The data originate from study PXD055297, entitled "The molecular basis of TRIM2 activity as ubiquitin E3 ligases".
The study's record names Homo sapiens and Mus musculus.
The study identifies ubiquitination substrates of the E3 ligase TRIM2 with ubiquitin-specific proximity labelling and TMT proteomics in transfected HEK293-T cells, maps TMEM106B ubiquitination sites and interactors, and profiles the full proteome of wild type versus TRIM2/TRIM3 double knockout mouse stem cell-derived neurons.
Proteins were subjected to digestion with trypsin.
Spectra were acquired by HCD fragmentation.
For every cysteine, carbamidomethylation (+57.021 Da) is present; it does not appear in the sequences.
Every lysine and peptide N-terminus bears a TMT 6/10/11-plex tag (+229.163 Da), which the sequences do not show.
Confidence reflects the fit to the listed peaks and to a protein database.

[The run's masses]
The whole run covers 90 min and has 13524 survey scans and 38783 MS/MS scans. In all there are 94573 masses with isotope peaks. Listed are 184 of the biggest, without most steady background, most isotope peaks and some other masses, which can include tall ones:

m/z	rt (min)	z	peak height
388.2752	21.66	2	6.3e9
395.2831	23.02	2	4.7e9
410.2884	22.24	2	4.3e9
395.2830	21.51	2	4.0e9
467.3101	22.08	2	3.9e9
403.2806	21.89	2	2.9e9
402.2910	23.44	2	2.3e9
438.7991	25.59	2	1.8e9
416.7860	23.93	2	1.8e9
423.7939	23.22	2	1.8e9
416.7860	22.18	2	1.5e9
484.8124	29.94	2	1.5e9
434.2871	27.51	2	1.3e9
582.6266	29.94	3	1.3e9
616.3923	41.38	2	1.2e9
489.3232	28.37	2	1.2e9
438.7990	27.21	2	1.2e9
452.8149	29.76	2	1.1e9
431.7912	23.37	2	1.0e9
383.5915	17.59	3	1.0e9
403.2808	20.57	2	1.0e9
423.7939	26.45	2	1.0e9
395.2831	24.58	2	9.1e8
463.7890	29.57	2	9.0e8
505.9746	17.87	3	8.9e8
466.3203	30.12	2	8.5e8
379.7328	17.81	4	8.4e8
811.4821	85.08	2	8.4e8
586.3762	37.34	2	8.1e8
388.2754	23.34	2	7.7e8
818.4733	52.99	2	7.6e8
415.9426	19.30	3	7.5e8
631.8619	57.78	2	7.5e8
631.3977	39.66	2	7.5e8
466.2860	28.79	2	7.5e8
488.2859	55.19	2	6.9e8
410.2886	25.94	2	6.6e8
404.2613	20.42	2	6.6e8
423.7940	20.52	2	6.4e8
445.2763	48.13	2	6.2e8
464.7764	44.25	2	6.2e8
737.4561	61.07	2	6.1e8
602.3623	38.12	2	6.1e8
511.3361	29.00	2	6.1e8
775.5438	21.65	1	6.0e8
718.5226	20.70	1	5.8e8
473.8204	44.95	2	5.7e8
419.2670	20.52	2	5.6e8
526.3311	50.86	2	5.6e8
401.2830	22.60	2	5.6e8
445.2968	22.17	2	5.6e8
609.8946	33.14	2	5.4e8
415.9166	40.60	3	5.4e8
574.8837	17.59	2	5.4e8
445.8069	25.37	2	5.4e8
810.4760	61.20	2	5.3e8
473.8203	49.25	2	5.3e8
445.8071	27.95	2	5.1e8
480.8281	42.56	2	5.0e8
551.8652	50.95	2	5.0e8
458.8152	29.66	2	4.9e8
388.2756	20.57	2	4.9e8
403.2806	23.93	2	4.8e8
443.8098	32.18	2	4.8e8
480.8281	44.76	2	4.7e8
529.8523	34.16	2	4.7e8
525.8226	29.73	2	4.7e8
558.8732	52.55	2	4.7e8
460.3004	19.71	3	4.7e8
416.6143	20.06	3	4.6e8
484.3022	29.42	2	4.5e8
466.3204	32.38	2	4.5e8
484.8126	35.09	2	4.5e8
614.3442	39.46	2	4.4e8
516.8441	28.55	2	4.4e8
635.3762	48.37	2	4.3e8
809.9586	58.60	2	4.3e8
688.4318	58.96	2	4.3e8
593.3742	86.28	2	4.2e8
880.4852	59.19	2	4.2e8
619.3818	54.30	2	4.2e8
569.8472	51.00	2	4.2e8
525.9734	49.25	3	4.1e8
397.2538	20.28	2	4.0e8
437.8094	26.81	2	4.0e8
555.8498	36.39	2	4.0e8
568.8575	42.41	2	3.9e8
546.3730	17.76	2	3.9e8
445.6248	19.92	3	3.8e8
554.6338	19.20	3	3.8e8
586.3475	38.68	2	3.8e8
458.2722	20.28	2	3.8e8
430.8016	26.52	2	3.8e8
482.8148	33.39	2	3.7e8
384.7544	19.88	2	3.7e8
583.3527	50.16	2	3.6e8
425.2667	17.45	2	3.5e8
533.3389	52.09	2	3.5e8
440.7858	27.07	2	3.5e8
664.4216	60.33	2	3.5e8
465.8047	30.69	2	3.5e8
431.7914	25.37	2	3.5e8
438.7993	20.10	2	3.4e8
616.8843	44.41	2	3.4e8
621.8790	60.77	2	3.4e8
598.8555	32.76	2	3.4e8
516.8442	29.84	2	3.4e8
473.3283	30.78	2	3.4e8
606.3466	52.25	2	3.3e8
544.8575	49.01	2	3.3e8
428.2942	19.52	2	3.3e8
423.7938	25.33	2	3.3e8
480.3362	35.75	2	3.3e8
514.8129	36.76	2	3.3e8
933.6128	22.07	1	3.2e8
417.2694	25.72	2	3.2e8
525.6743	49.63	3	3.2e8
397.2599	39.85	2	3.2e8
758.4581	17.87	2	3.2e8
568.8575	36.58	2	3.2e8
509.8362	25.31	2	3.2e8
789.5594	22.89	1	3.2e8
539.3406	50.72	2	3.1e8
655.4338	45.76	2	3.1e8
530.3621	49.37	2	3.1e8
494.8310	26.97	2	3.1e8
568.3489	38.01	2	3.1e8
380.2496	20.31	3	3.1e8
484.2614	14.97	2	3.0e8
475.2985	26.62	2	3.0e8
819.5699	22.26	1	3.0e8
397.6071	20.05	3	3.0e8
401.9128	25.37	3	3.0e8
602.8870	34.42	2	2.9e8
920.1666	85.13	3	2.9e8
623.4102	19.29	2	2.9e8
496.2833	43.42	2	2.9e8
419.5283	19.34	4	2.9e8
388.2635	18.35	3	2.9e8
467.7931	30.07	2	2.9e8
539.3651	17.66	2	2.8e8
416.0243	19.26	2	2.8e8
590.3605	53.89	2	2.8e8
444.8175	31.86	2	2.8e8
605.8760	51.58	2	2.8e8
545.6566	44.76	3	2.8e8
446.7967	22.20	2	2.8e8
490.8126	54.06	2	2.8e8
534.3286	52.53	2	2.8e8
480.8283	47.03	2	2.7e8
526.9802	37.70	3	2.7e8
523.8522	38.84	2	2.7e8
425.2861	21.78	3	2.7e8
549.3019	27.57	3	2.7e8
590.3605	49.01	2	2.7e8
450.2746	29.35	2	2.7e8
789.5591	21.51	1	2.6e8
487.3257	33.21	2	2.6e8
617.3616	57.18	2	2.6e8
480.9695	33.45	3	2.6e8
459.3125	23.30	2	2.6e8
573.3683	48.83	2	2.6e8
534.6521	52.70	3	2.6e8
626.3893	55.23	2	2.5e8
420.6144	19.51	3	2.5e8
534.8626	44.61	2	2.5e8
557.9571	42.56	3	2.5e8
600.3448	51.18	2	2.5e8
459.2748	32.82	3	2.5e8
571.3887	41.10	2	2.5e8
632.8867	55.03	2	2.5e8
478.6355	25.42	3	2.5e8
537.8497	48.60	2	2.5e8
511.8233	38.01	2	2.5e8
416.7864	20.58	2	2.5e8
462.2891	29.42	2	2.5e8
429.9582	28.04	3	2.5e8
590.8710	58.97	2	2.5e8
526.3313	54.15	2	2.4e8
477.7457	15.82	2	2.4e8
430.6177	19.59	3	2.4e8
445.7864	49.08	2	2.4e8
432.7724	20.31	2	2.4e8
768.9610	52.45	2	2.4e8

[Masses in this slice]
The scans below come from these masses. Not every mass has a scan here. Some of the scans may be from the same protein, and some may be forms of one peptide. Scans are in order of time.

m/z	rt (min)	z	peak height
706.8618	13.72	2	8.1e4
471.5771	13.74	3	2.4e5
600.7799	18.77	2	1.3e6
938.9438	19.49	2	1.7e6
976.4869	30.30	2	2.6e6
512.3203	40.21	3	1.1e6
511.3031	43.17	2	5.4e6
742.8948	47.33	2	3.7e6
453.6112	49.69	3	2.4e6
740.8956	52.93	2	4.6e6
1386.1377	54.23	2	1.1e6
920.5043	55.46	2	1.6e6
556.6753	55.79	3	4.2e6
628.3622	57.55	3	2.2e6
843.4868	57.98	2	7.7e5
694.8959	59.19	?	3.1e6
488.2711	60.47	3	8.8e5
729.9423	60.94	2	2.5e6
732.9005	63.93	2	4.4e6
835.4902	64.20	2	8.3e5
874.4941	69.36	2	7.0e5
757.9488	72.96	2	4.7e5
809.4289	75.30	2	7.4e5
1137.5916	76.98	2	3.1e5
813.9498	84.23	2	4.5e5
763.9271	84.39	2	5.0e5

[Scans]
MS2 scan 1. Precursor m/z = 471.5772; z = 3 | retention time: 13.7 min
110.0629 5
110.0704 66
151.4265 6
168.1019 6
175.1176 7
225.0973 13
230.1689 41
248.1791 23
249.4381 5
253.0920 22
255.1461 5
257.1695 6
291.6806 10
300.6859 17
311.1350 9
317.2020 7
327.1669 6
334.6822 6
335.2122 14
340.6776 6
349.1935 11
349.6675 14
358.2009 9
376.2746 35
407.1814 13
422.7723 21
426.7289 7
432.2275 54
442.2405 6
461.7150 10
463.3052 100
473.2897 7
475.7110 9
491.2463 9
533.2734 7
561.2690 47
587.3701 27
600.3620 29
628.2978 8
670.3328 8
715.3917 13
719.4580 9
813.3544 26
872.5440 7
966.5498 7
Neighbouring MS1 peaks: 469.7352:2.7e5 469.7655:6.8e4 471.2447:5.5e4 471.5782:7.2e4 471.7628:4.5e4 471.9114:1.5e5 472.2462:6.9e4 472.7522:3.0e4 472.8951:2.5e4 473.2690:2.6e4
Peak annotations:
immonium H	110.0704
int(HS)	225.0973
intact tag	230.1689
int(HD)	253.0920
y3-18(2+)	291.6806
y3(2+)	300.6859
b1	317.2020
y4-18(2+)	349.1935
b4(2+)	349.6675
y4(2+)	358.2009
y1	376.2746
b5(2+)	407.1814
y5(2+)	426.7289
b2	432.2275
y2	463.3052
b6(2+)	475.7110
y6(2+)	491.2463
a3	533.2734
b3	561.2690
y3	600.3620
y4	715.3917
b5	813.3544
Interpretation: SN[+0.9840]EHDHSK (0.99)
Source protein: Peptidyl-prolyl cis-trans isomerase G (Ppig, A2AR02)

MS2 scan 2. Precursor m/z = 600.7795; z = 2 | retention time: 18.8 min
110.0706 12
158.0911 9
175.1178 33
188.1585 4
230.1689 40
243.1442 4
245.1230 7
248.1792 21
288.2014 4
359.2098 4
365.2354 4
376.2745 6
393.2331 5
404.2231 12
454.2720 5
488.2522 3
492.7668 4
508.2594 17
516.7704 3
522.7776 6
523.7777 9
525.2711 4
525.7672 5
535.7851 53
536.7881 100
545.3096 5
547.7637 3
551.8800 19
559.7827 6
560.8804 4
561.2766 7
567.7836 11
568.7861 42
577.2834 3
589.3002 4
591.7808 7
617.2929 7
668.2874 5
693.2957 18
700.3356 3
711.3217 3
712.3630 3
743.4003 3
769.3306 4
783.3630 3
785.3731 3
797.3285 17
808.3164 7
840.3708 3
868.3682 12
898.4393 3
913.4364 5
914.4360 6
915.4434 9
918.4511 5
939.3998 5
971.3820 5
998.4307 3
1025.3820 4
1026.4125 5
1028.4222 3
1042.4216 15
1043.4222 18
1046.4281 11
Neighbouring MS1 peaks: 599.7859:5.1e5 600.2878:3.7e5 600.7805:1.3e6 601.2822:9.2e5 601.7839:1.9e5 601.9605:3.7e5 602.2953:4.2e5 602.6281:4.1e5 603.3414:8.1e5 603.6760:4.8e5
Peak annotations:
y1-17	158.0911
y1	175.1178
intact tag	230.1689
y2-17	245.1230
a1	365.2354
b1	393.2331
y4	404.2231
b2	508.2594
b3	668.2874
y6	693.2957
a4	769.3306
b4	797.3285
y7	808.3164
a5	840.3708
b5	868.3682
b6	939.3998
Interpretation: YDCEAASR (0.99)
Source protein: Neural cell adhesion molecule 2 (Ncam2, O35136)

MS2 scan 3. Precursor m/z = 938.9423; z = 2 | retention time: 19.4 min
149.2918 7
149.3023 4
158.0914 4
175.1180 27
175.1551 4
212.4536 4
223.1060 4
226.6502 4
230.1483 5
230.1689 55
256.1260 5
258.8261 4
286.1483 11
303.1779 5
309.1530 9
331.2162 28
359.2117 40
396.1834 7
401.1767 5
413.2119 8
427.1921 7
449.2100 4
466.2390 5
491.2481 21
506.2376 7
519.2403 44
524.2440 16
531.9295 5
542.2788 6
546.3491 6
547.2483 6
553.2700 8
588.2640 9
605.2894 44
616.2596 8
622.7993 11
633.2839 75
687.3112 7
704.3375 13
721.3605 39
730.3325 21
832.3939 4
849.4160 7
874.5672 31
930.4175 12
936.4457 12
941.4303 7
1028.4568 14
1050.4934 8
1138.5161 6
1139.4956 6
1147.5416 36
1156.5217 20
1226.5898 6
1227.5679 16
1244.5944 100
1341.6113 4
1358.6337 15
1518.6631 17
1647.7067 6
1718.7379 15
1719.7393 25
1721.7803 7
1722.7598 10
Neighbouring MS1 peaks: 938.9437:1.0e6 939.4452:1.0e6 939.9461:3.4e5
Peak annotations:
y1-17	158.0914
y1	175.1180
intact tag	230.1689
int(PAS)	256.1260
y2-17	286.1483
y2	303.1779
int(NPP)	309.1530
a1	331.2162
b1	359.2117
int(PPNS)	396.1834
int(PNSQ)	427.1921
y3-17	449.2100
y3	466.2390
a2	491.2481
b2	519.2403
int(PPNSQ)	524.2440
int(PASYQ)	547.2483
y4	553.2700
a3	605.2894
b3-17	616.2596
y11(2+)	622.7993
b3	633.2839
y6-17	704.3375
y6	721.3605
b4	730.3325
y7-17	832.3939
y7	849.4160
precursor-17(2+)	930.4175
y8	936.4457
b6	941.4303
b7	1028.4568
y9	1050.4934
b8-18	1138.5161
b8-17	1139.4956
y10	1147.5416
b8	1156.5217
y11-18	1226.5898
y11-17	1227.5679
y11	1244.5944
y12-17	1341.6113
y12	1358.6337
y13	1518.6631
Interpretation: ECNPPNSQPASYQR (0.99)
Source protein: Peptidyl-prolyl cis-trans isomerase G (Ppig, A2AR02)

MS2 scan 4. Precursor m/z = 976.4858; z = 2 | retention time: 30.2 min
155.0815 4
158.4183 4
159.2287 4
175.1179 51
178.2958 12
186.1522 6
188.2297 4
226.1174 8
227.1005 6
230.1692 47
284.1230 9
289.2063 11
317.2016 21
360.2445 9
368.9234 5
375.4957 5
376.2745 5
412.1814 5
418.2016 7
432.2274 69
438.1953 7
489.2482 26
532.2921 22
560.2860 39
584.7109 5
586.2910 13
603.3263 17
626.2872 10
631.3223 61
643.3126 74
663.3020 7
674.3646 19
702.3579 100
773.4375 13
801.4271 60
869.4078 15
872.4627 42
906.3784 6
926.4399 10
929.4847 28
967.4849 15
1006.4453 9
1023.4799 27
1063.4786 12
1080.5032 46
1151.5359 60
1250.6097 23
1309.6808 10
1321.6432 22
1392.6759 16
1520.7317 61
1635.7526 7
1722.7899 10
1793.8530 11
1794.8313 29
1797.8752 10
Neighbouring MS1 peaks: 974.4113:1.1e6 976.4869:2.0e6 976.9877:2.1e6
Peak annotations:
int(GP)	155.0815
y1	175.1179
int(AGP)	226.1174
int(PE)	227.1005
intact tag	230.1692
int(GPE)	284.1230
a1	289.2063
b1	317.2016
int(PAGAD)	412.1814
y4	418.2016
b2	432.2274
int(PGPEG)	438.1953
b3	489.2482
a4	532.2921
b4	560.2860
y6	586.2910
a5	603.3263
y7-17	626.2872
b5	631.3223
y7	643.3126
a6	674.3646
b6	702.3579
b7	801.4271
y9	869.4078
b8	872.4627
b9	929.4847
precursor-18(2+)	967.4849
y11-17	1006.4453
y11	1023.4799
y12-17	1063.4786
y12	1080.5032
y13	1151.5359
y14	1250.6097
y15	1321.6432
y16	1392.6759
y18	1520.7317
y19	1635.7526
Interpretation: SDGAAAVAGPGPEGPAGADR (0.99)
Source protein: XK-related protein 7 (Xkr7, Q5GH64)

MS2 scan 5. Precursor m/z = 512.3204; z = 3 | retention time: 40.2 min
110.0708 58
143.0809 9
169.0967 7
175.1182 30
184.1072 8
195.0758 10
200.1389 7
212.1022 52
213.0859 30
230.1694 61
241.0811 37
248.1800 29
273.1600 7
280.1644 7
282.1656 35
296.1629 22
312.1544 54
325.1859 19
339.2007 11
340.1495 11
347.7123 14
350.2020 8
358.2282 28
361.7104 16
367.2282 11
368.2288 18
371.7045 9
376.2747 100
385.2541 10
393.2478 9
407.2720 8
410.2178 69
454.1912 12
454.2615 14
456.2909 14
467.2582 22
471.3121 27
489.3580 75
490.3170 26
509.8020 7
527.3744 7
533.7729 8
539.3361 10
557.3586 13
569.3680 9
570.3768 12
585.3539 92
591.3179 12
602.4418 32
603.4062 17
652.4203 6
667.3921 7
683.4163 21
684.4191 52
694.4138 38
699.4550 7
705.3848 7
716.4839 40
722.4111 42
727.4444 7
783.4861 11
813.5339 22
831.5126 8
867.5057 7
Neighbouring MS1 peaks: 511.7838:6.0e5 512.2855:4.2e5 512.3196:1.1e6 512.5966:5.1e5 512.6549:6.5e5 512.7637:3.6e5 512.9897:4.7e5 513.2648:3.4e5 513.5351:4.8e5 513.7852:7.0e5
Peak annotations:
immonium H	110.0708
intact tag	230.1694
int(PNI)	325.1859
b1	358.2282
b4(2+)	361.7104
y1	376.2747
y8(3+)	393.2478
y5(2+)	407.2720
b6(2+)	467.2582
b2	471.3121
y2	489.3580
a3	557.3586
b3	585.3539
y3	602.4418
a4	694.4138
y4-17	699.4550
b4-17	705.3848
y4	716.4839
b4	722.4111
y5	813.5339
Interpretation: QLNHPNIIK (0.99)
Source protein: Serine/threonine-protein kinase Nek6 (Nek6, Q9ES70)

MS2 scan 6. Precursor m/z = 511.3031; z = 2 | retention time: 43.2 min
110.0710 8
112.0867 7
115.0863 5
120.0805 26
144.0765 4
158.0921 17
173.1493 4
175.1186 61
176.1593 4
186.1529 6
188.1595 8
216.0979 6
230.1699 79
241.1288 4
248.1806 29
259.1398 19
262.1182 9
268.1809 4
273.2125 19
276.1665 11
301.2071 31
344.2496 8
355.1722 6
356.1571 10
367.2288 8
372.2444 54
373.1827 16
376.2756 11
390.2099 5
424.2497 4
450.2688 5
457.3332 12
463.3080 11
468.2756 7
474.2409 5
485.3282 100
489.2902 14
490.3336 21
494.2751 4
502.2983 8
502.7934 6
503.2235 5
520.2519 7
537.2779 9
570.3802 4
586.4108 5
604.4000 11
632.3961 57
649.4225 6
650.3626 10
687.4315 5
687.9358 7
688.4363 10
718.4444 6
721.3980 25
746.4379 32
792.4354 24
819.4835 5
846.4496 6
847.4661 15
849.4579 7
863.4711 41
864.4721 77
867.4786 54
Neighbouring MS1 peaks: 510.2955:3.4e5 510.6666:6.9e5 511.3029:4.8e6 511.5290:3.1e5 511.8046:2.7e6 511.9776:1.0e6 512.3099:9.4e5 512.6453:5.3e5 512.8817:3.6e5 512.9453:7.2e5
Peak annotations:
immonium R-17	112.0867
immonium F	120.0805
y1-17	158.0921
y1	175.1186
int(NT)	216.0979
intact tag	230.1699
y2-17	259.1398
int(FN)	262.1182
a1	273.2125
y2	276.1665
b1	301.2071
a2	344.2496
b2	372.2444
y3-17	373.1827
y3	390.2099
a3	457.3332
b3	485.3282
precursor-18(2+)	502.2983
precursor-17(2+)	502.7934
y4-17	520.2519
y4	537.2779
a4	604.4000
b4	632.3961
y5	650.3626
a5	718.4444
y6	721.3980
b5	746.4379
Interpretation: AALFNTR (0.99)
Source protein: Exosome complex exonuclease RRP42 (Exosc7, Q9D0M0)

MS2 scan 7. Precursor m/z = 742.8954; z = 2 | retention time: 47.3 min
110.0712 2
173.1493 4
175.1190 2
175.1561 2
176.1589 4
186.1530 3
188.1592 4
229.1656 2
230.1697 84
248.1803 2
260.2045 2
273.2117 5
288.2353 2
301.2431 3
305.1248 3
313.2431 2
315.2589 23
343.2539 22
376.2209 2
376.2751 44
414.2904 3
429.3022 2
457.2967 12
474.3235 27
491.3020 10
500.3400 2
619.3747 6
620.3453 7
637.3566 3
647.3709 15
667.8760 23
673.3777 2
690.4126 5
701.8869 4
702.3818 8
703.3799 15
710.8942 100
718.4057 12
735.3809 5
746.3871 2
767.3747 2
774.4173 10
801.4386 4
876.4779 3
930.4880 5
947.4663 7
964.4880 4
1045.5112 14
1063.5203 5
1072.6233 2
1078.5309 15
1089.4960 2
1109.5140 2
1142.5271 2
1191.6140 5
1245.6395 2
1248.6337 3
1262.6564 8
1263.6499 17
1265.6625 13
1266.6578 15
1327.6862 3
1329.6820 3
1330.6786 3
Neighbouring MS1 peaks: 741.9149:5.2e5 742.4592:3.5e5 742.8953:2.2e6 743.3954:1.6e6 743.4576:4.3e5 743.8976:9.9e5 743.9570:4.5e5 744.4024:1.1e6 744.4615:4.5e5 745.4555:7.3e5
Peak annotations:
intact tag	230.1697
a1	315.2589
b1	343.2539
y1	376.2751
a2	429.3022
b2	457.2967
y2	491.3020
a3	619.3747
y3	620.3453
b3	647.3709
a4	690.4126
y4-64	703.3799
precursor-64(2+)	710.8942
b4	718.4057
y4	767.3747
y5-64	774.4173
b6-64	930.4880
y6-64	964.4880
b7-64	1045.5112
y7-64	1078.5309
b7	1109.5140
y7	1142.5271
Interpretation: INW[+3.9949]AM[+15.9949]EDK (0.90)
Source protein: Thioredoxin-like protein 4A (Txnl4a, P83877)

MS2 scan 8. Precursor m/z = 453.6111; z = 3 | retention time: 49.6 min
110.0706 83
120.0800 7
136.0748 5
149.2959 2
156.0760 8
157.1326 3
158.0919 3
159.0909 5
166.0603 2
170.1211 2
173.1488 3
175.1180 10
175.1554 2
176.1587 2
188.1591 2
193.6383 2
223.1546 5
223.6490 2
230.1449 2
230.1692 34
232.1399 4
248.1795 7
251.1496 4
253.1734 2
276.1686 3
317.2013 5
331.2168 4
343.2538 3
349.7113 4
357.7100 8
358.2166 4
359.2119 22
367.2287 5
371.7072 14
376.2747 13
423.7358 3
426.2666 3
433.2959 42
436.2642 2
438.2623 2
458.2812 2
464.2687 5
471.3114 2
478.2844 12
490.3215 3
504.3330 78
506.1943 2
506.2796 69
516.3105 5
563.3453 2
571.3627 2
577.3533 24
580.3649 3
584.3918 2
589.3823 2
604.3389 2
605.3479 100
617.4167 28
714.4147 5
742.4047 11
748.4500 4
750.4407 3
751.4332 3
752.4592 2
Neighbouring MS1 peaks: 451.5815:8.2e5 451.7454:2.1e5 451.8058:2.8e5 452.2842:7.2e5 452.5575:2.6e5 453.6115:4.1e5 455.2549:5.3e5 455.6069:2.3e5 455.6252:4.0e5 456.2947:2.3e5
Peak annotations:
immonium H	110.0706
immonium F	120.0800
int(HL-28)	223.1546
intact tag	230.1692
int(HL)	251.1496
a1	331.2168
b1	359.2119
b4(2+)	371.7072
y1	376.2747
y2	433.2959
a2	478.2844
y3	504.3330
b2	506.2796
a3	577.3533
b3	605.3479
y4	617.4167
a4	714.4147
b4	742.4047
Interpretation: EFVHLAGK (0.99)
Source protein: Glucocorticoid modulatory element-binding protein 2 (Gmeb2, P58929)

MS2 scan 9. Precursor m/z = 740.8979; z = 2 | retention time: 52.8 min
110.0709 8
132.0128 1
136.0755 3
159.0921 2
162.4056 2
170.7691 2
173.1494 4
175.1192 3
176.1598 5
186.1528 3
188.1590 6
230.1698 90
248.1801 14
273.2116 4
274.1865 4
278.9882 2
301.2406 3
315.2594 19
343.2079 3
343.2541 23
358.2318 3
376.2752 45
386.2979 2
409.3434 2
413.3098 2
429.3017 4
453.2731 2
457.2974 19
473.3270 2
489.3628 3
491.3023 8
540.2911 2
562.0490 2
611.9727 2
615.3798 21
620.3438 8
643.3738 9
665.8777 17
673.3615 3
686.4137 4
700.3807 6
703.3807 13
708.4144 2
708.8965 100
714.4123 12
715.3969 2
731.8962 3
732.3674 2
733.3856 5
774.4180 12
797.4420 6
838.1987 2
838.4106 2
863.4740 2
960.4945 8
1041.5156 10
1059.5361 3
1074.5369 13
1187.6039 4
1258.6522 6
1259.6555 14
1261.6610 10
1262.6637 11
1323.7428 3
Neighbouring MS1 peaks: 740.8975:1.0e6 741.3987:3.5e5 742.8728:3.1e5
Relative to scan 7, the neutral mass is about 3.99 Da lighter. Recurring here: that scan's b1, b2, y1, y2 and y3. Moved by the same mass: that scan's b3 to 643.3738, b4 to 714.4123.
Peak annotations:
immonium W	159.0921
intact tag	230.1698
a1	315.2594
b1	343.2541
y1	376.2752
a2	429.3017
b2	457.2974
y2	491.3023
a3	615.3798
y3	620.3438
b3	643.3738
a4	686.4137
y4-64	703.3807
precursor-64(2+)	708.8965
b4	714.4123
precursor-18(2+)	731.8962
y5-64	774.4180
y5	838.4106
y6-64	960.4945
b7-64	1041.5156
y7-64	1074.5369
Interpretation: INWAM[+15.9949]EDK (0.99)
Source protein: Thioredoxin-like protein 4A (Txnl4a, P83877)

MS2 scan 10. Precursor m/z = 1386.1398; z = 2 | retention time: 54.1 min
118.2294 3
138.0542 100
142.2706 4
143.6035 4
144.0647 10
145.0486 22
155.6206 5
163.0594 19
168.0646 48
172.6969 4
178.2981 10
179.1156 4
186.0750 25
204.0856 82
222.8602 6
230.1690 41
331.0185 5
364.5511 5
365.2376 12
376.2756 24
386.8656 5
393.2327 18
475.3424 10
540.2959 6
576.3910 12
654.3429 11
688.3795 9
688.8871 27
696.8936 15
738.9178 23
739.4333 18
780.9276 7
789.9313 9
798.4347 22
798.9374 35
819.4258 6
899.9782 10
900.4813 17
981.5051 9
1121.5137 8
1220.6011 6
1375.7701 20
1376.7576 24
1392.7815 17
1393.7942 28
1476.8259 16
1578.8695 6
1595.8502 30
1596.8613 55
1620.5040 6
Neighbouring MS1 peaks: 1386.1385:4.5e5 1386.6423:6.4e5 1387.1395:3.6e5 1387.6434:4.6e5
Peak annotations: none
Interpretation: no reliable match

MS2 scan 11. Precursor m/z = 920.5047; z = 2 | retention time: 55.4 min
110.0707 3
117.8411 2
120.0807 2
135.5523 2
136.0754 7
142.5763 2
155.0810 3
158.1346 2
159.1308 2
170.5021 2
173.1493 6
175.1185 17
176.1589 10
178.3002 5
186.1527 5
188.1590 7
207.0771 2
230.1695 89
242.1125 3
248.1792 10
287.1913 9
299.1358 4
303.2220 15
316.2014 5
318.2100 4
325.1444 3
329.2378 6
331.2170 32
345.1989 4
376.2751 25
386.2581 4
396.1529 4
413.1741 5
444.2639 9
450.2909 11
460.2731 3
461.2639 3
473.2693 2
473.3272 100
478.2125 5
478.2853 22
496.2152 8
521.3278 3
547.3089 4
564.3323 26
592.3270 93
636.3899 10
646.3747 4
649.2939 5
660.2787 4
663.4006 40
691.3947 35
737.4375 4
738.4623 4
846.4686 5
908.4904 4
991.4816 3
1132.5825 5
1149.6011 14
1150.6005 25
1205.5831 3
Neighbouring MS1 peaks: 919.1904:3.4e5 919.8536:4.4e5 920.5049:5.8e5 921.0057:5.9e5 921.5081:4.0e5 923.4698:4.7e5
Peak annotations:
immonium F	120.0807
immonium Y	136.0754
int(PG)	155.0810
intact tag	230.1695
int(PGS)	242.1125
int(PGSG)	299.1358
a1	303.2220
b1	331.2170
y1	376.2751
int(PGSGN)	413.1741
a2	450.2909
b2-18	460.2731
y2	473.3272
b2	478.2853
a3	564.3323
b3	592.3270
y3	636.3899
a4	663.4006
b4	691.3947
y4	737.4375
y9-17	1132.5825
y9	1149.6011
Interpretation: TFNVPGSGNTYPK (0.99)
Source protein: PAT complex subunit CCDC47 (Ccdc47, Q9D024)

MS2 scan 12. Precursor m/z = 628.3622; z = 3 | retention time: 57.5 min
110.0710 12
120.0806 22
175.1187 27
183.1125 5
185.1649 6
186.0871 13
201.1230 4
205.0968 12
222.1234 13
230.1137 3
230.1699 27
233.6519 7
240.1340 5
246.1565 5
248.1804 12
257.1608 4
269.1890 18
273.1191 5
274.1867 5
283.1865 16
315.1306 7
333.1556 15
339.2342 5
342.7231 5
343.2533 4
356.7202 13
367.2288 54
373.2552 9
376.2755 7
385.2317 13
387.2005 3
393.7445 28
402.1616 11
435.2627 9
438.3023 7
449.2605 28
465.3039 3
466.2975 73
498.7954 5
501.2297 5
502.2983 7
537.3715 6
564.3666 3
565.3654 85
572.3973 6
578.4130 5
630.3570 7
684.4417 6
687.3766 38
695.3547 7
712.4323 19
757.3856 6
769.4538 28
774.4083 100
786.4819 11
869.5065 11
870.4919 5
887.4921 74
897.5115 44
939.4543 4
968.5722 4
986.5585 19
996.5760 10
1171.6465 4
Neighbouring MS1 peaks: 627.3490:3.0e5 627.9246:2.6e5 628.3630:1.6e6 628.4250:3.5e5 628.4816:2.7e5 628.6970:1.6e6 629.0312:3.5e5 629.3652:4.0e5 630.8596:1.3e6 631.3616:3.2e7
Peak annotations:
immonium H	110.0710
immonium F	120.0806
y1	175.1187
int(IS-18)	183.1125
int(GQ)	186.0871
int(IS)	201.1230
int(FG)	205.0968
intact tag	230.1699
b2(2+)	233.6519
y2-17	257.1608
int(SGQ)	273.1191
y2	274.1867
b3(2+)	283.1865
int(GQE)	315.1306
int(FGQ)	333.1556
a1	339.2342
b4(2+)	356.7202
b1	367.2288
y3	373.2552
b5(2+)	385.2317
int(SGQE)	402.1616
a2	438.3023
b6(2+)	449.2605
b2	466.2975
b7(2+)	498.7954
y4	502.2983
a3	537.3715
b3	565.3654
y5	630.3570
a4	684.4417
y6	687.3766
b4	712.4323
y7-17	757.3856
b5	769.4538
y7	774.4083
y8	887.4921
b6	897.5115
y9	986.5585
b7	996.5760
y11	1171.6465
Interpretation: HVVFGQVISGQEVVR (0.99)
Source protein: Peptidyl-prolyl cis-trans isomerase G (Ppig, A2AR02)

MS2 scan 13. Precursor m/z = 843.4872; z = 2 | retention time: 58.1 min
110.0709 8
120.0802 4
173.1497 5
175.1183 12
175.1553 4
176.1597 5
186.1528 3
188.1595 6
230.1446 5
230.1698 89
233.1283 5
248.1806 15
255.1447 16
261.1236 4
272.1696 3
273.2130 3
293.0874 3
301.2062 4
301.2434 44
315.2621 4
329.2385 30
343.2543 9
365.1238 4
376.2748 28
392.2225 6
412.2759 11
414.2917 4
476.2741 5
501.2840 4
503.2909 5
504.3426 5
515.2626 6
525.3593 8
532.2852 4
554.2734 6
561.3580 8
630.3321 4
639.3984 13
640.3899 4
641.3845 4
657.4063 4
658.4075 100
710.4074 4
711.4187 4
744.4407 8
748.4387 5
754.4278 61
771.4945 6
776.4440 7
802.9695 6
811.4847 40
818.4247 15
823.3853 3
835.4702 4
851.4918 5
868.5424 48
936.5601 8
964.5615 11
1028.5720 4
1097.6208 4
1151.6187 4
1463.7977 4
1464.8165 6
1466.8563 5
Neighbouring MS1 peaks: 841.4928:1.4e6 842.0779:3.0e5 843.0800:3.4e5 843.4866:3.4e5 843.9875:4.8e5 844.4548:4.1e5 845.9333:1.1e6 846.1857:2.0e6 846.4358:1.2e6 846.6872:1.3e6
Peak annotations:
intact tag	230.1698
a1	301.2434
b1	329.2385
y1	376.2748
b2-64	412.2759
b2	476.2741
y2	504.3426
b3-64	525.3593
y3	561.3580
b4-64	639.3984
y4-17	641.3845
y4	658.4075
b5-64	754.4278
y5	771.4945
precursor-64(2+)	811.4847
b5	818.4247
y6	868.5424
b7-64	964.5615
b7	1028.5720
y8	1097.6208
Interpretation: VM[+15.9949]LNDPLPGQK (0.99)
Source protein: Tetratricopeptide repeat domain 13 (Ttc13, A0A1L1SSC7)

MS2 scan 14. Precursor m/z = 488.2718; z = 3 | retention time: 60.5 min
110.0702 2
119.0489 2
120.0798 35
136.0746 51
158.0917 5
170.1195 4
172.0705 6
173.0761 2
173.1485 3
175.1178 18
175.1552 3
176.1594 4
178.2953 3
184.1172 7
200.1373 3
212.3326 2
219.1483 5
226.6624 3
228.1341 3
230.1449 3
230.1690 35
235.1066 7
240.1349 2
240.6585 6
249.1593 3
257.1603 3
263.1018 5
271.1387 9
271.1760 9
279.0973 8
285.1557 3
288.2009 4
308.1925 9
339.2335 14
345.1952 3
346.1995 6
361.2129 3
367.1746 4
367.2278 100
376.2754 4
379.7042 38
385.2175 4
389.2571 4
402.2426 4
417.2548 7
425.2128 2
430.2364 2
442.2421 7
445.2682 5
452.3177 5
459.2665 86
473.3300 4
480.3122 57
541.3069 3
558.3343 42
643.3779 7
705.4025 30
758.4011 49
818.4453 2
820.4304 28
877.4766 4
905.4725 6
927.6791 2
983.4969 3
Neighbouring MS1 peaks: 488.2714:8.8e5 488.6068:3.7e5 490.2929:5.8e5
Peak annotations:
immonium H	110.0702
immonium F	120.0798
immonium Y	136.0746
y1-17	158.0917
int(GN)	172.0705
int(GN) iso1	173.0761
y1	175.1178
b1(2+)	184.1172
int(NI-28)	200.1373
int(NI)	228.1341
intact tag	230.1690
int(DF-28)	235.1066
b2(2+)	240.6585
int(DF)	263.1018
int(VGN)	271.1387
y2-17	271.1760
int(YD)	279.0973
int(GNI)	285.1557
y2	288.2009
a1	339.2335
b1	367.2278
b4(2+)	379.7042
y3-17	385.2175
y3	402.2426
y4-17	442.2421
a2	452.3177
y4	459.2665
b2	480.3122
y5-17	541.3069
y5	558.3343
b3	643.3779
y6	705.4025
b4	758.4011
y7	820.4304
a5	877.4766
b5	905.4725
y8	983.4969
Interpretation: HLYDFVGNIR (0.99)
Source protein: Phospholipid-transporting ATPase IA (Atp8a1, P70704)

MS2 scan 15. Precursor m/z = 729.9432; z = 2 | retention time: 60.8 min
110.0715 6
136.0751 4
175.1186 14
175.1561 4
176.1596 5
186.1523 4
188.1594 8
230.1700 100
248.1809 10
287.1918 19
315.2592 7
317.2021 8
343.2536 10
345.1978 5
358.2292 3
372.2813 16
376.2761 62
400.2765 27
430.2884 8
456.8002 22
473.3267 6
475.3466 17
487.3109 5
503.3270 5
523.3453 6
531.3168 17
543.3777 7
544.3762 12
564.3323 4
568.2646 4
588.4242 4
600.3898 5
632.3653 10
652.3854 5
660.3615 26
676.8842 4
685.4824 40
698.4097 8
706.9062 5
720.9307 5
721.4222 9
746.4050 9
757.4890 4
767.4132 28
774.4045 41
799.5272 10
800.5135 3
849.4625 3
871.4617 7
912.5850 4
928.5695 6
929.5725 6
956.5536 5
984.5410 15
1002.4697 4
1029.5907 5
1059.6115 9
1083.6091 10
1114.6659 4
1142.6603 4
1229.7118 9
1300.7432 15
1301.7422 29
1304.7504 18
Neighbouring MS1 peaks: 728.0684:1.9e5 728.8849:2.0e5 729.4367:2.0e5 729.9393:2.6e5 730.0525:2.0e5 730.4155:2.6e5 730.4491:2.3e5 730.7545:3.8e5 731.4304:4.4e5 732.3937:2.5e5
Peak annotations:
intact tag	230.1700
b1	287.1918
a2	372.2813
y1	376.2761
b2	400.2765
y2	475.3466
a3	503.3270
b3	531.3168
y3	588.4242
a4	632.3653
b4	660.3615
y4	685.4824
precursor-18(2+)	720.9307
precursor-17(2+)	721.4222
a5	746.4050
b5	774.4045
y5	799.5272
b6	871.4617
y6	928.5695
y6 iso1	929.5725
b7	984.5410
y7	1059.6115
b8	1083.6091
Interpretation: GIMENPIVK (0.99)
Source protein: Protein PALS2 (Pals2, Q9JLB0)

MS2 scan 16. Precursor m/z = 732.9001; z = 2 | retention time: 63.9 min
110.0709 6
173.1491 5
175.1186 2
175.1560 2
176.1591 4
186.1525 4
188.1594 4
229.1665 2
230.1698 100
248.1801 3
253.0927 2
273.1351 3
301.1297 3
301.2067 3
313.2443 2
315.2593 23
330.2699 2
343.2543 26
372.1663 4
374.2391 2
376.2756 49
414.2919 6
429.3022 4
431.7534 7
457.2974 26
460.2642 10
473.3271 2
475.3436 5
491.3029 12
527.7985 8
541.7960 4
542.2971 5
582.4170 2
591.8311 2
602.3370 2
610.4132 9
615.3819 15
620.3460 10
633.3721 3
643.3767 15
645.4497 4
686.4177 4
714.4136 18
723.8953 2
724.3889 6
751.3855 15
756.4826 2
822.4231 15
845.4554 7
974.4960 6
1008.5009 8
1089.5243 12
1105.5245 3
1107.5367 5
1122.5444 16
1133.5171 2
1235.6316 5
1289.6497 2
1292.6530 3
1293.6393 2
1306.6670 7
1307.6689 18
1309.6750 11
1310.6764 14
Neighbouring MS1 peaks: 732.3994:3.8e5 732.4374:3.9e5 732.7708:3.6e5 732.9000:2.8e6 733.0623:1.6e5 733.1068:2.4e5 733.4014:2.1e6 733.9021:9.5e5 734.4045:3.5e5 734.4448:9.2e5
Compared with scan 9, the neutral mass is about 16.00 Da lighter. The peaks in common include that scan's b1, b2, b3, b4, y1, y2 and y3. Shifted by that mass: that scan's y5 to 822.4231.
Peak annotations:
intact tag	230.1698
int(NW-28)	273.1351
int(NW)	301.1297
a1	315.2593
b1	343.2543
int(NWA)	372.1663
y1	376.2756
a2	429.3022
b2	457.2974
y2	491.3029
y3-18	602.3370
a3	615.3819
y3	620.3460
b3	643.3767
a4	686.4177
b4	714.4136
precursor-18(2+)	723.8953
precursor-17(2+)	724.3889
y4	751.3855
y5	822.4231
b5	845.4554
b6	974.4960
y6	1008.5009
b7	1089.5243
y7-17	1105.5245
y7	1122.5444
Interpretation: INWAMEDK (0.99)
Source protein: Thioredoxin-like protein 4A (Txnl4a, P83877)

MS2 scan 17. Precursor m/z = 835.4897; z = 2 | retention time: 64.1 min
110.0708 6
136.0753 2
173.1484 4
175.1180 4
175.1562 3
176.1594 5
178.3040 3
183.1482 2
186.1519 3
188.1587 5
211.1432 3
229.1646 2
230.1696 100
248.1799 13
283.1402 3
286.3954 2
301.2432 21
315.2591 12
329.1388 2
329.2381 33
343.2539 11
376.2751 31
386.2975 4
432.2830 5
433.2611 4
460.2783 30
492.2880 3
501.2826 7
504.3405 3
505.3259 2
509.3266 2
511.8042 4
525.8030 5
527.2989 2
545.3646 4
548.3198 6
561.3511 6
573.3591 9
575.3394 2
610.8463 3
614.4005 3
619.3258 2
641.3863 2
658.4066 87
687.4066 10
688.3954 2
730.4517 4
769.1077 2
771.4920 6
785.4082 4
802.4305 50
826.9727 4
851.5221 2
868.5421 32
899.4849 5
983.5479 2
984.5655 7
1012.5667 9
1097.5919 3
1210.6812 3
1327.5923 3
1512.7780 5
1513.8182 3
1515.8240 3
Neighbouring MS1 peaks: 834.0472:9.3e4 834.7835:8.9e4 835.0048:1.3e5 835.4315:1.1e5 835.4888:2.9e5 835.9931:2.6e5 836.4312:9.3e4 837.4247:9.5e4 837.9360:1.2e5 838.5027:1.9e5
Against scan 13, the neutral mass is about 16.00 Da lighter. Shared peaks include that scan's b1, y1, y3, y4, y5 and y6. Shifted by that mass: scan 13's b2 to 460.2783, b5 to 802.4305, b7 to 1012.5667.
Peak annotations:
int(PL-28)	183.1482
int(PL)	211.1432
intact tag	230.1696
int(PGQ)	283.1402
a1	301.2432
b1	329.2381
y1	376.2751
a2	432.2830
b2	460.2783
y7(2+)	492.2880
a3	545.3646
y3	561.3511
b3	573.3591
y4-17	641.3863
y4	658.4066
b4	687.4066
y5	771.4920
b5-17	785.4082
b5	802.4305
precursor-17(2+)	826.9727
y6-17	851.5221
y6	868.5421
b6	899.4849
a7	984.5655
b7	1012.5667
Interpretation: VMLNDPLPGQK (0.99)
Source protein: Tetratricopeptide repeat domain 13 (Ttc13, A0A1L1SSC7)

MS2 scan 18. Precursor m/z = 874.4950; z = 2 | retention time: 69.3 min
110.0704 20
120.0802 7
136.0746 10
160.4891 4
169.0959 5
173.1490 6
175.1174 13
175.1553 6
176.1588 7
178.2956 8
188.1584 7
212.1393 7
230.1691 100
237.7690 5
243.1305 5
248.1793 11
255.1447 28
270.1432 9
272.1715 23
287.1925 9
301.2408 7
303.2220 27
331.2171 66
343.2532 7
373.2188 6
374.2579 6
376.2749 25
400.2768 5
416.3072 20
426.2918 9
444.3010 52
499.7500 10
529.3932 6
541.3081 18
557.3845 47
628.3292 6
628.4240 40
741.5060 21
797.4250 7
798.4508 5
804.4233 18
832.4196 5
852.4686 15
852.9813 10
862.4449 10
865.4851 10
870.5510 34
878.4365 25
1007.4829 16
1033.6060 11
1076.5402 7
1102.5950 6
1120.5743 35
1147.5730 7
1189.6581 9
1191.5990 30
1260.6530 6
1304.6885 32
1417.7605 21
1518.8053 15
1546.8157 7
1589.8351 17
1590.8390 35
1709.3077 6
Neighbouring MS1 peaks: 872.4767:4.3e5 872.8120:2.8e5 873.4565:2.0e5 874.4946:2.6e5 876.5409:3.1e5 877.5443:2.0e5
Peak annotations:
immonium Y	136.0746
int(PA)	169.0959
y1	175.1174
intact tag	230.1691
y2-17	255.1447
int(PAT)	270.1432
y2	272.1715
a1	303.2220
b1	331.2171
y3	373.2188
a2	416.3072
b2-18	426.2918
b2	444.3010
a3	529.3932
y5	541.3081
b3	557.3845
b4	628.4240
b5	741.5060
precursor-18(2+)	865.4851
b6	870.5510
y8	878.4365
y9	1007.4829
b7	1033.6060
y10	1120.5743
b9-18	1189.6581
y11	1191.5990
y12	1304.6885
y13	1417.7605
Interpretation: TILALEYSSPATPR (0.99)
Source protein: XK-related protein 7 (Xkr7, Q5GH64)

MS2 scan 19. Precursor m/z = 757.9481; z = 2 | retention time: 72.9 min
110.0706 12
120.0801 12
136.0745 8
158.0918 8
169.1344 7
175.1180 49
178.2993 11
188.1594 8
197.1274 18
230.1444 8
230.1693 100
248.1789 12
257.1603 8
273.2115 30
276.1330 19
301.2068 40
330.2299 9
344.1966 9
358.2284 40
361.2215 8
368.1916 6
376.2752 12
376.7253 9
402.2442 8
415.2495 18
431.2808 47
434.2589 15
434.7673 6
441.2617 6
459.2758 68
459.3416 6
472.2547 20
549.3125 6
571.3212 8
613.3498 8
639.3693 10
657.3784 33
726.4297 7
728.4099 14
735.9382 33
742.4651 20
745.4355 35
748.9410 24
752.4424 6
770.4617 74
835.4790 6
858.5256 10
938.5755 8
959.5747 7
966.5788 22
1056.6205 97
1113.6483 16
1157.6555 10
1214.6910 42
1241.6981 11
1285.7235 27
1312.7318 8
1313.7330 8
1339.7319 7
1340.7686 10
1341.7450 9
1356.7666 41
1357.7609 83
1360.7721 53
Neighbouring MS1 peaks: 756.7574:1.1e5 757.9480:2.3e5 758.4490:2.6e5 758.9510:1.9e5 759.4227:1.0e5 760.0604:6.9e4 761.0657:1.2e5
Peak annotations:
immonium F	120.0801
y1-17	158.0918
int(PV-28)	169.1344
y1	175.1180
int(PV)	197.1274
intact tag	230.1693
y2-17	257.1603
a1	273.2115
int(FQ)	276.1330
b1	301.2068
a2	330.2299
int(PVF)	344.1966
b2	358.2284
y3	402.2442
a3	431.2808
b3-18	441.2617
b3	459.2758
int(PVFQ)	472.2547
y4	549.3125
int(PVFQV)	571.3212
b5-18	639.3693
b5	657.3784
y6-17	728.4099
a6	742.4651
y6	745.4355
precursor-18(2+)	748.9410
b6-18	752.4424
b6	770.4617
y7	858.5256
y8	959.5747
b8	966.5788
y9	1056.6205
b9	1113.6483
y10	1157.6555
y11	1214.6910
b10	1241.6981
b11	1340.7686
Interpretation: AGTPTLPVFQVR (0.99)
Source protein: XK-related protein 7 (Xkr7, Q5GH64)

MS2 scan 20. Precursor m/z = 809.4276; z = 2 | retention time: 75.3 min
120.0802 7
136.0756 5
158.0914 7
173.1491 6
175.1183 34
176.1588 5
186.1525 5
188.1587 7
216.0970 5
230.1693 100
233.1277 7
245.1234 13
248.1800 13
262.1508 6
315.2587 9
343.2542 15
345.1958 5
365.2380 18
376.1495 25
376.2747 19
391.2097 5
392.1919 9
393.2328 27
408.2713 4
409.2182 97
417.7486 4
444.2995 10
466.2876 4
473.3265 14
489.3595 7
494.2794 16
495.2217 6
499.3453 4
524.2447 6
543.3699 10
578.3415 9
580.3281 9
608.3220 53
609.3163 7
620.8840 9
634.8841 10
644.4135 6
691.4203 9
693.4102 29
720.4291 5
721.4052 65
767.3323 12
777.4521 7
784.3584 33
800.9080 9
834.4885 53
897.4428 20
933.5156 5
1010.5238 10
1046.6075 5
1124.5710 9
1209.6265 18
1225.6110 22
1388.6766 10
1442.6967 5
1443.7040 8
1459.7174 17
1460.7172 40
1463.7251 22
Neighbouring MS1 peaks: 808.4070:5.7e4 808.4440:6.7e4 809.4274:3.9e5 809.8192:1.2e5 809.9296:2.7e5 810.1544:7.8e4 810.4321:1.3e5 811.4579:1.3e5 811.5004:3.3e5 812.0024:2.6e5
Peak annotations:
immonium F	120.0802
immonium Y	136.0756
y1-17	158.0914
y1	175.1183
int(TN)	216.0970
intact tag	230.1693
y2-17	245.1234
y2	262.1508
a1	365.2380
int(PYD)	376.1495
y3-18	391.2097
y3-17	392.1919
b1	393.2328
y3	409.2182
a2	466.2876
b2	494.2794
y4	524.2447
a3	580.3281
b3	608.3220
a4	693.4102
b4	721.4052
y6-17	767.3323
y6	784.3584
precursor-17(2+)	800.9080
b5	834.4885
y7	897.4428
y8	1010.5238
y9	1124.5710
b8	1209.6265
y10	1225.6110
Interpretation: YTNILPYDFSR (0.99)
Source protein: Receptor-type tyrosine-protein phosphatase O (Ptpro, E9Q612)

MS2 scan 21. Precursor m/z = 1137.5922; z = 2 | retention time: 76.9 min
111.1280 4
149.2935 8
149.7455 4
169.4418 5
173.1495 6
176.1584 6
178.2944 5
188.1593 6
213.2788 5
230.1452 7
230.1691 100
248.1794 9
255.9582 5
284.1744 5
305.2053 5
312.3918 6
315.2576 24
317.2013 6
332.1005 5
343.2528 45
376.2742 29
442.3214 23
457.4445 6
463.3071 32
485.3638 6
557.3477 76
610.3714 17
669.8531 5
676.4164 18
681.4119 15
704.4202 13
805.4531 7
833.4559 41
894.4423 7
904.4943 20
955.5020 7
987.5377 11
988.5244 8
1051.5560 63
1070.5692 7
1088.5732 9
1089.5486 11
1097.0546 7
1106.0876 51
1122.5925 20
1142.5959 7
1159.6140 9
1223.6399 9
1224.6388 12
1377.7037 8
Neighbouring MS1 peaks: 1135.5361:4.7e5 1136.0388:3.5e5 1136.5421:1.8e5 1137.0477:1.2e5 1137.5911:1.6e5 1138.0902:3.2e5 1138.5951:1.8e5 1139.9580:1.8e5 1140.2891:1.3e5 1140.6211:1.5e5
Peak annotations:
intact tag	230.1691
a1	315.2576
b1	343.2528
y1	376.2742
b2	442.3214
y2	463.3071
b3	557.3477
y3	610.3714
a4	676.4164
y4	681.4119
b4	704.4202
b5	833.4559
b6	904.4943
b7-64	987.5377
y8	1051.5560
b8-64	1088.5732
y9	1122.5925
b9-64	1159.6140
b11	1377.7037
Interpretation: LVDFEAM[+15.9949]TAPGSEAFSK (0.99)
Source protein: Tetratricopeptide repeat domain 13 (Ttc13, A0A1L1SSC7)

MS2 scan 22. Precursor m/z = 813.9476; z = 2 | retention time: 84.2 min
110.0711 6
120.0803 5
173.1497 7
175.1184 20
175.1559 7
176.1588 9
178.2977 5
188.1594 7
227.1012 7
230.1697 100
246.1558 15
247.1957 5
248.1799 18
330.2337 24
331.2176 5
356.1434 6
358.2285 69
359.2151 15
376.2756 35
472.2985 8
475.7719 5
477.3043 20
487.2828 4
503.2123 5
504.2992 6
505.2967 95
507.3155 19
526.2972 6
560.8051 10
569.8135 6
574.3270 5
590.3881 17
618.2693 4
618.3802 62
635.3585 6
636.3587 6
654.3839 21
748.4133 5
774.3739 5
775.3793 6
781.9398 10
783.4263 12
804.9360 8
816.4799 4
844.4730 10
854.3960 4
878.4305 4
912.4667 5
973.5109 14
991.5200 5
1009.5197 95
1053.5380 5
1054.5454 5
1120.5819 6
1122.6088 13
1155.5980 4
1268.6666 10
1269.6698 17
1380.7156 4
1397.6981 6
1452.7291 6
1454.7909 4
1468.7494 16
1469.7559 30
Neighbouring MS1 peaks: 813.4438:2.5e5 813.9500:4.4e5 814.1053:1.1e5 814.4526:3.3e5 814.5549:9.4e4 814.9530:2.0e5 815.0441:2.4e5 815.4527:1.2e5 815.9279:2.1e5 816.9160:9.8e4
Peak annotations:
immonium F	120.0803
int(PE)	227.1012
intact tag	230.1697
a1	330.2337
int(PEE)	356.1434
b1	358.2285
y1	376.2756
a2	477.3043
b2-18	487.2828
int(PEEF)	503.2123
b2	505.2967
y2	507.3155
a3	590.3881
b3	618.3802
y3	654.3839
y4	783.4263
a5	816.4799
b5	844.4730
y5	912.4667
b6	973.5109
y6	1009.5197
b7	1120.5819
y7	1122.6088
y8	1269.6698
Interpretation: QFLPEEFMK (0.90)
Source protein: Protein DENND6A (Dennd6a, Q8BH65)

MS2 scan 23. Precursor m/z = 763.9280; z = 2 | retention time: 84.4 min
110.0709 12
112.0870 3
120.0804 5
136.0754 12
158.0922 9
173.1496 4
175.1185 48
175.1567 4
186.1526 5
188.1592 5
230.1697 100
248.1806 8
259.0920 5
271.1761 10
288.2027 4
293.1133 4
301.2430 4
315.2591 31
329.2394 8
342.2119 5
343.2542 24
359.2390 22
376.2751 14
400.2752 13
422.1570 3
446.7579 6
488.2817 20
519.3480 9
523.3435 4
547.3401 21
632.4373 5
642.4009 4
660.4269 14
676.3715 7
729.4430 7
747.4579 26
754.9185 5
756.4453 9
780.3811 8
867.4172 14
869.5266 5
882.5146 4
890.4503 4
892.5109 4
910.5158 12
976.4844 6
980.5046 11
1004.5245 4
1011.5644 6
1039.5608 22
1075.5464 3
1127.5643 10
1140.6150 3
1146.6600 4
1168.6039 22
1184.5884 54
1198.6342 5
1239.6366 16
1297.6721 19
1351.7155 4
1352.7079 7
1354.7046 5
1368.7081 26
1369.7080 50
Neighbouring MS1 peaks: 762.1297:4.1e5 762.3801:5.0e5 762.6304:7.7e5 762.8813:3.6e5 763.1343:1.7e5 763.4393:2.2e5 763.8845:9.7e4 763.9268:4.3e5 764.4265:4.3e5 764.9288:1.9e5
Peak annotations:
immonium R-17	112.0870
immonium F	120.0804
immonium Y	136.0754
y1-17	158.0922
y1	175.1185
intact tag	230.1697
int(EE)	259.0920
y2-17	271.1761
y2	288.2027
int(YE)	293.1133
a1	315.2591
y3-17	342.2119
b1	343.2542
y3	359.2390
b2	400.2752
int(YEE)	422.1570
y4	488.2817
a3	519.3480
b3	547.3401
b4	660.4269
b5-18	729.4430
b5	747.4579
precursor-18(2+)	754.9185
y6	780.3811
y7	867.4172
b6-18	892.5109
b6	910.5158
y8	980.5046
a7	1011.5644
b7	1039.5608
y9	1127.5643
a8	1140.6150
b8	1168.6039
y10	1184.5884
b9	1239.6366
b10	1352.7079
Interpretation: IGFLSYEEALR (0.99)
Source protein: Ubiquitin carboxyl-terminal hydrolase 32 (Usp32, F8VPZ3)

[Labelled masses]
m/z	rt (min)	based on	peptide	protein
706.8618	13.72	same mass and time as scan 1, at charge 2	SN[+0.9840]EHDHSK	Ppig
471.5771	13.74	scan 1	SN[+0.9840]EHDHSK	Ppig
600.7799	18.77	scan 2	YDCEAASR	Ncam2
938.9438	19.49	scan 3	ECNPPNSQPASYQR	Ppig
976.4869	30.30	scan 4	SDGAAAVAGPGPEGPAGADR	Xkr7
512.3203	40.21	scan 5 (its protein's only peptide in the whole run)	QLNHPNIIK	Nek6 (rests on one peptide)
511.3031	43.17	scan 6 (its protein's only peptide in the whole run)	AALFNTR	Exosc7 (rests on one peptide)
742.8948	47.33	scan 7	INW[+3.9949]AM[+15.9949]EDK	Txnl4a
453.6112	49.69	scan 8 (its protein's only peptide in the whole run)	EFVHLAGK	Gmeb2 (rests on one peptide)
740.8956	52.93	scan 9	INWAM[+15.9949]EDK	Txnl4a
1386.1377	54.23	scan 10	no label	-
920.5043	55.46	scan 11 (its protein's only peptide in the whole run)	TFNVPGSGNTYPK	Ccdc47 (rests on one peptide)
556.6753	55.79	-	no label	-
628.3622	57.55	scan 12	HVVFGQVISGQEVVR	Ppig
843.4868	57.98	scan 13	VM[+15.9949]LNDPLPGQK	Ttc13
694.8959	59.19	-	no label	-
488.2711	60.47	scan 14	HLYDFVGNIR	Atp8a1
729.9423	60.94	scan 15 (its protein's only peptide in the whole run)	GIMENPIVK	Pals2 (rests on one peptide)
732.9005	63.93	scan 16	INWAMEDK	Txnl4a
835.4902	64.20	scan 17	VMLNDPLPGQK	Ttc13
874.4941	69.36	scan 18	TILALEYSSPATPR	Xkr7
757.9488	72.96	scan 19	AGTPTLPVFQVR	Xkr7
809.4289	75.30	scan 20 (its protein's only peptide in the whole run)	YTNILPYDFSR	Ptpro (rests on one peptide)
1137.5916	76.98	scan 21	LVDFEAM[+15.9949]TAPGSEAFSK	Ttc13
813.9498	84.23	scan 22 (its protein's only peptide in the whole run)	QFLPEEFMK	Dennd6a (rests on one peptide)
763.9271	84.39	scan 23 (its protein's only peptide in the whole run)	IGFLSYEEALR	Usp32 (rests on one peptide)

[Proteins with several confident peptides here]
- Scans 1, 3 and 12: 3 peptides of Peptidyl-prolyl cis-trans isomerase G (Ppig, A2AR02). These scans cover residues 138-152, 307-320 and 526-533 of its 752 residues.
- Scans 4, 18 and 19: 3 peptides of XK-related protein 7 (Xkr7, Q5GH64). These scans cover residues 5-24, 494-505 and 548-561 of its 580 residues.
- Scans 13, 17 and 21: 2 peptides of Tetratricopeptide repeat domain 13 (Ttc13, A0A1L1SSC7). These scans cover residues 396-406 and 781-797 of its 844 residues.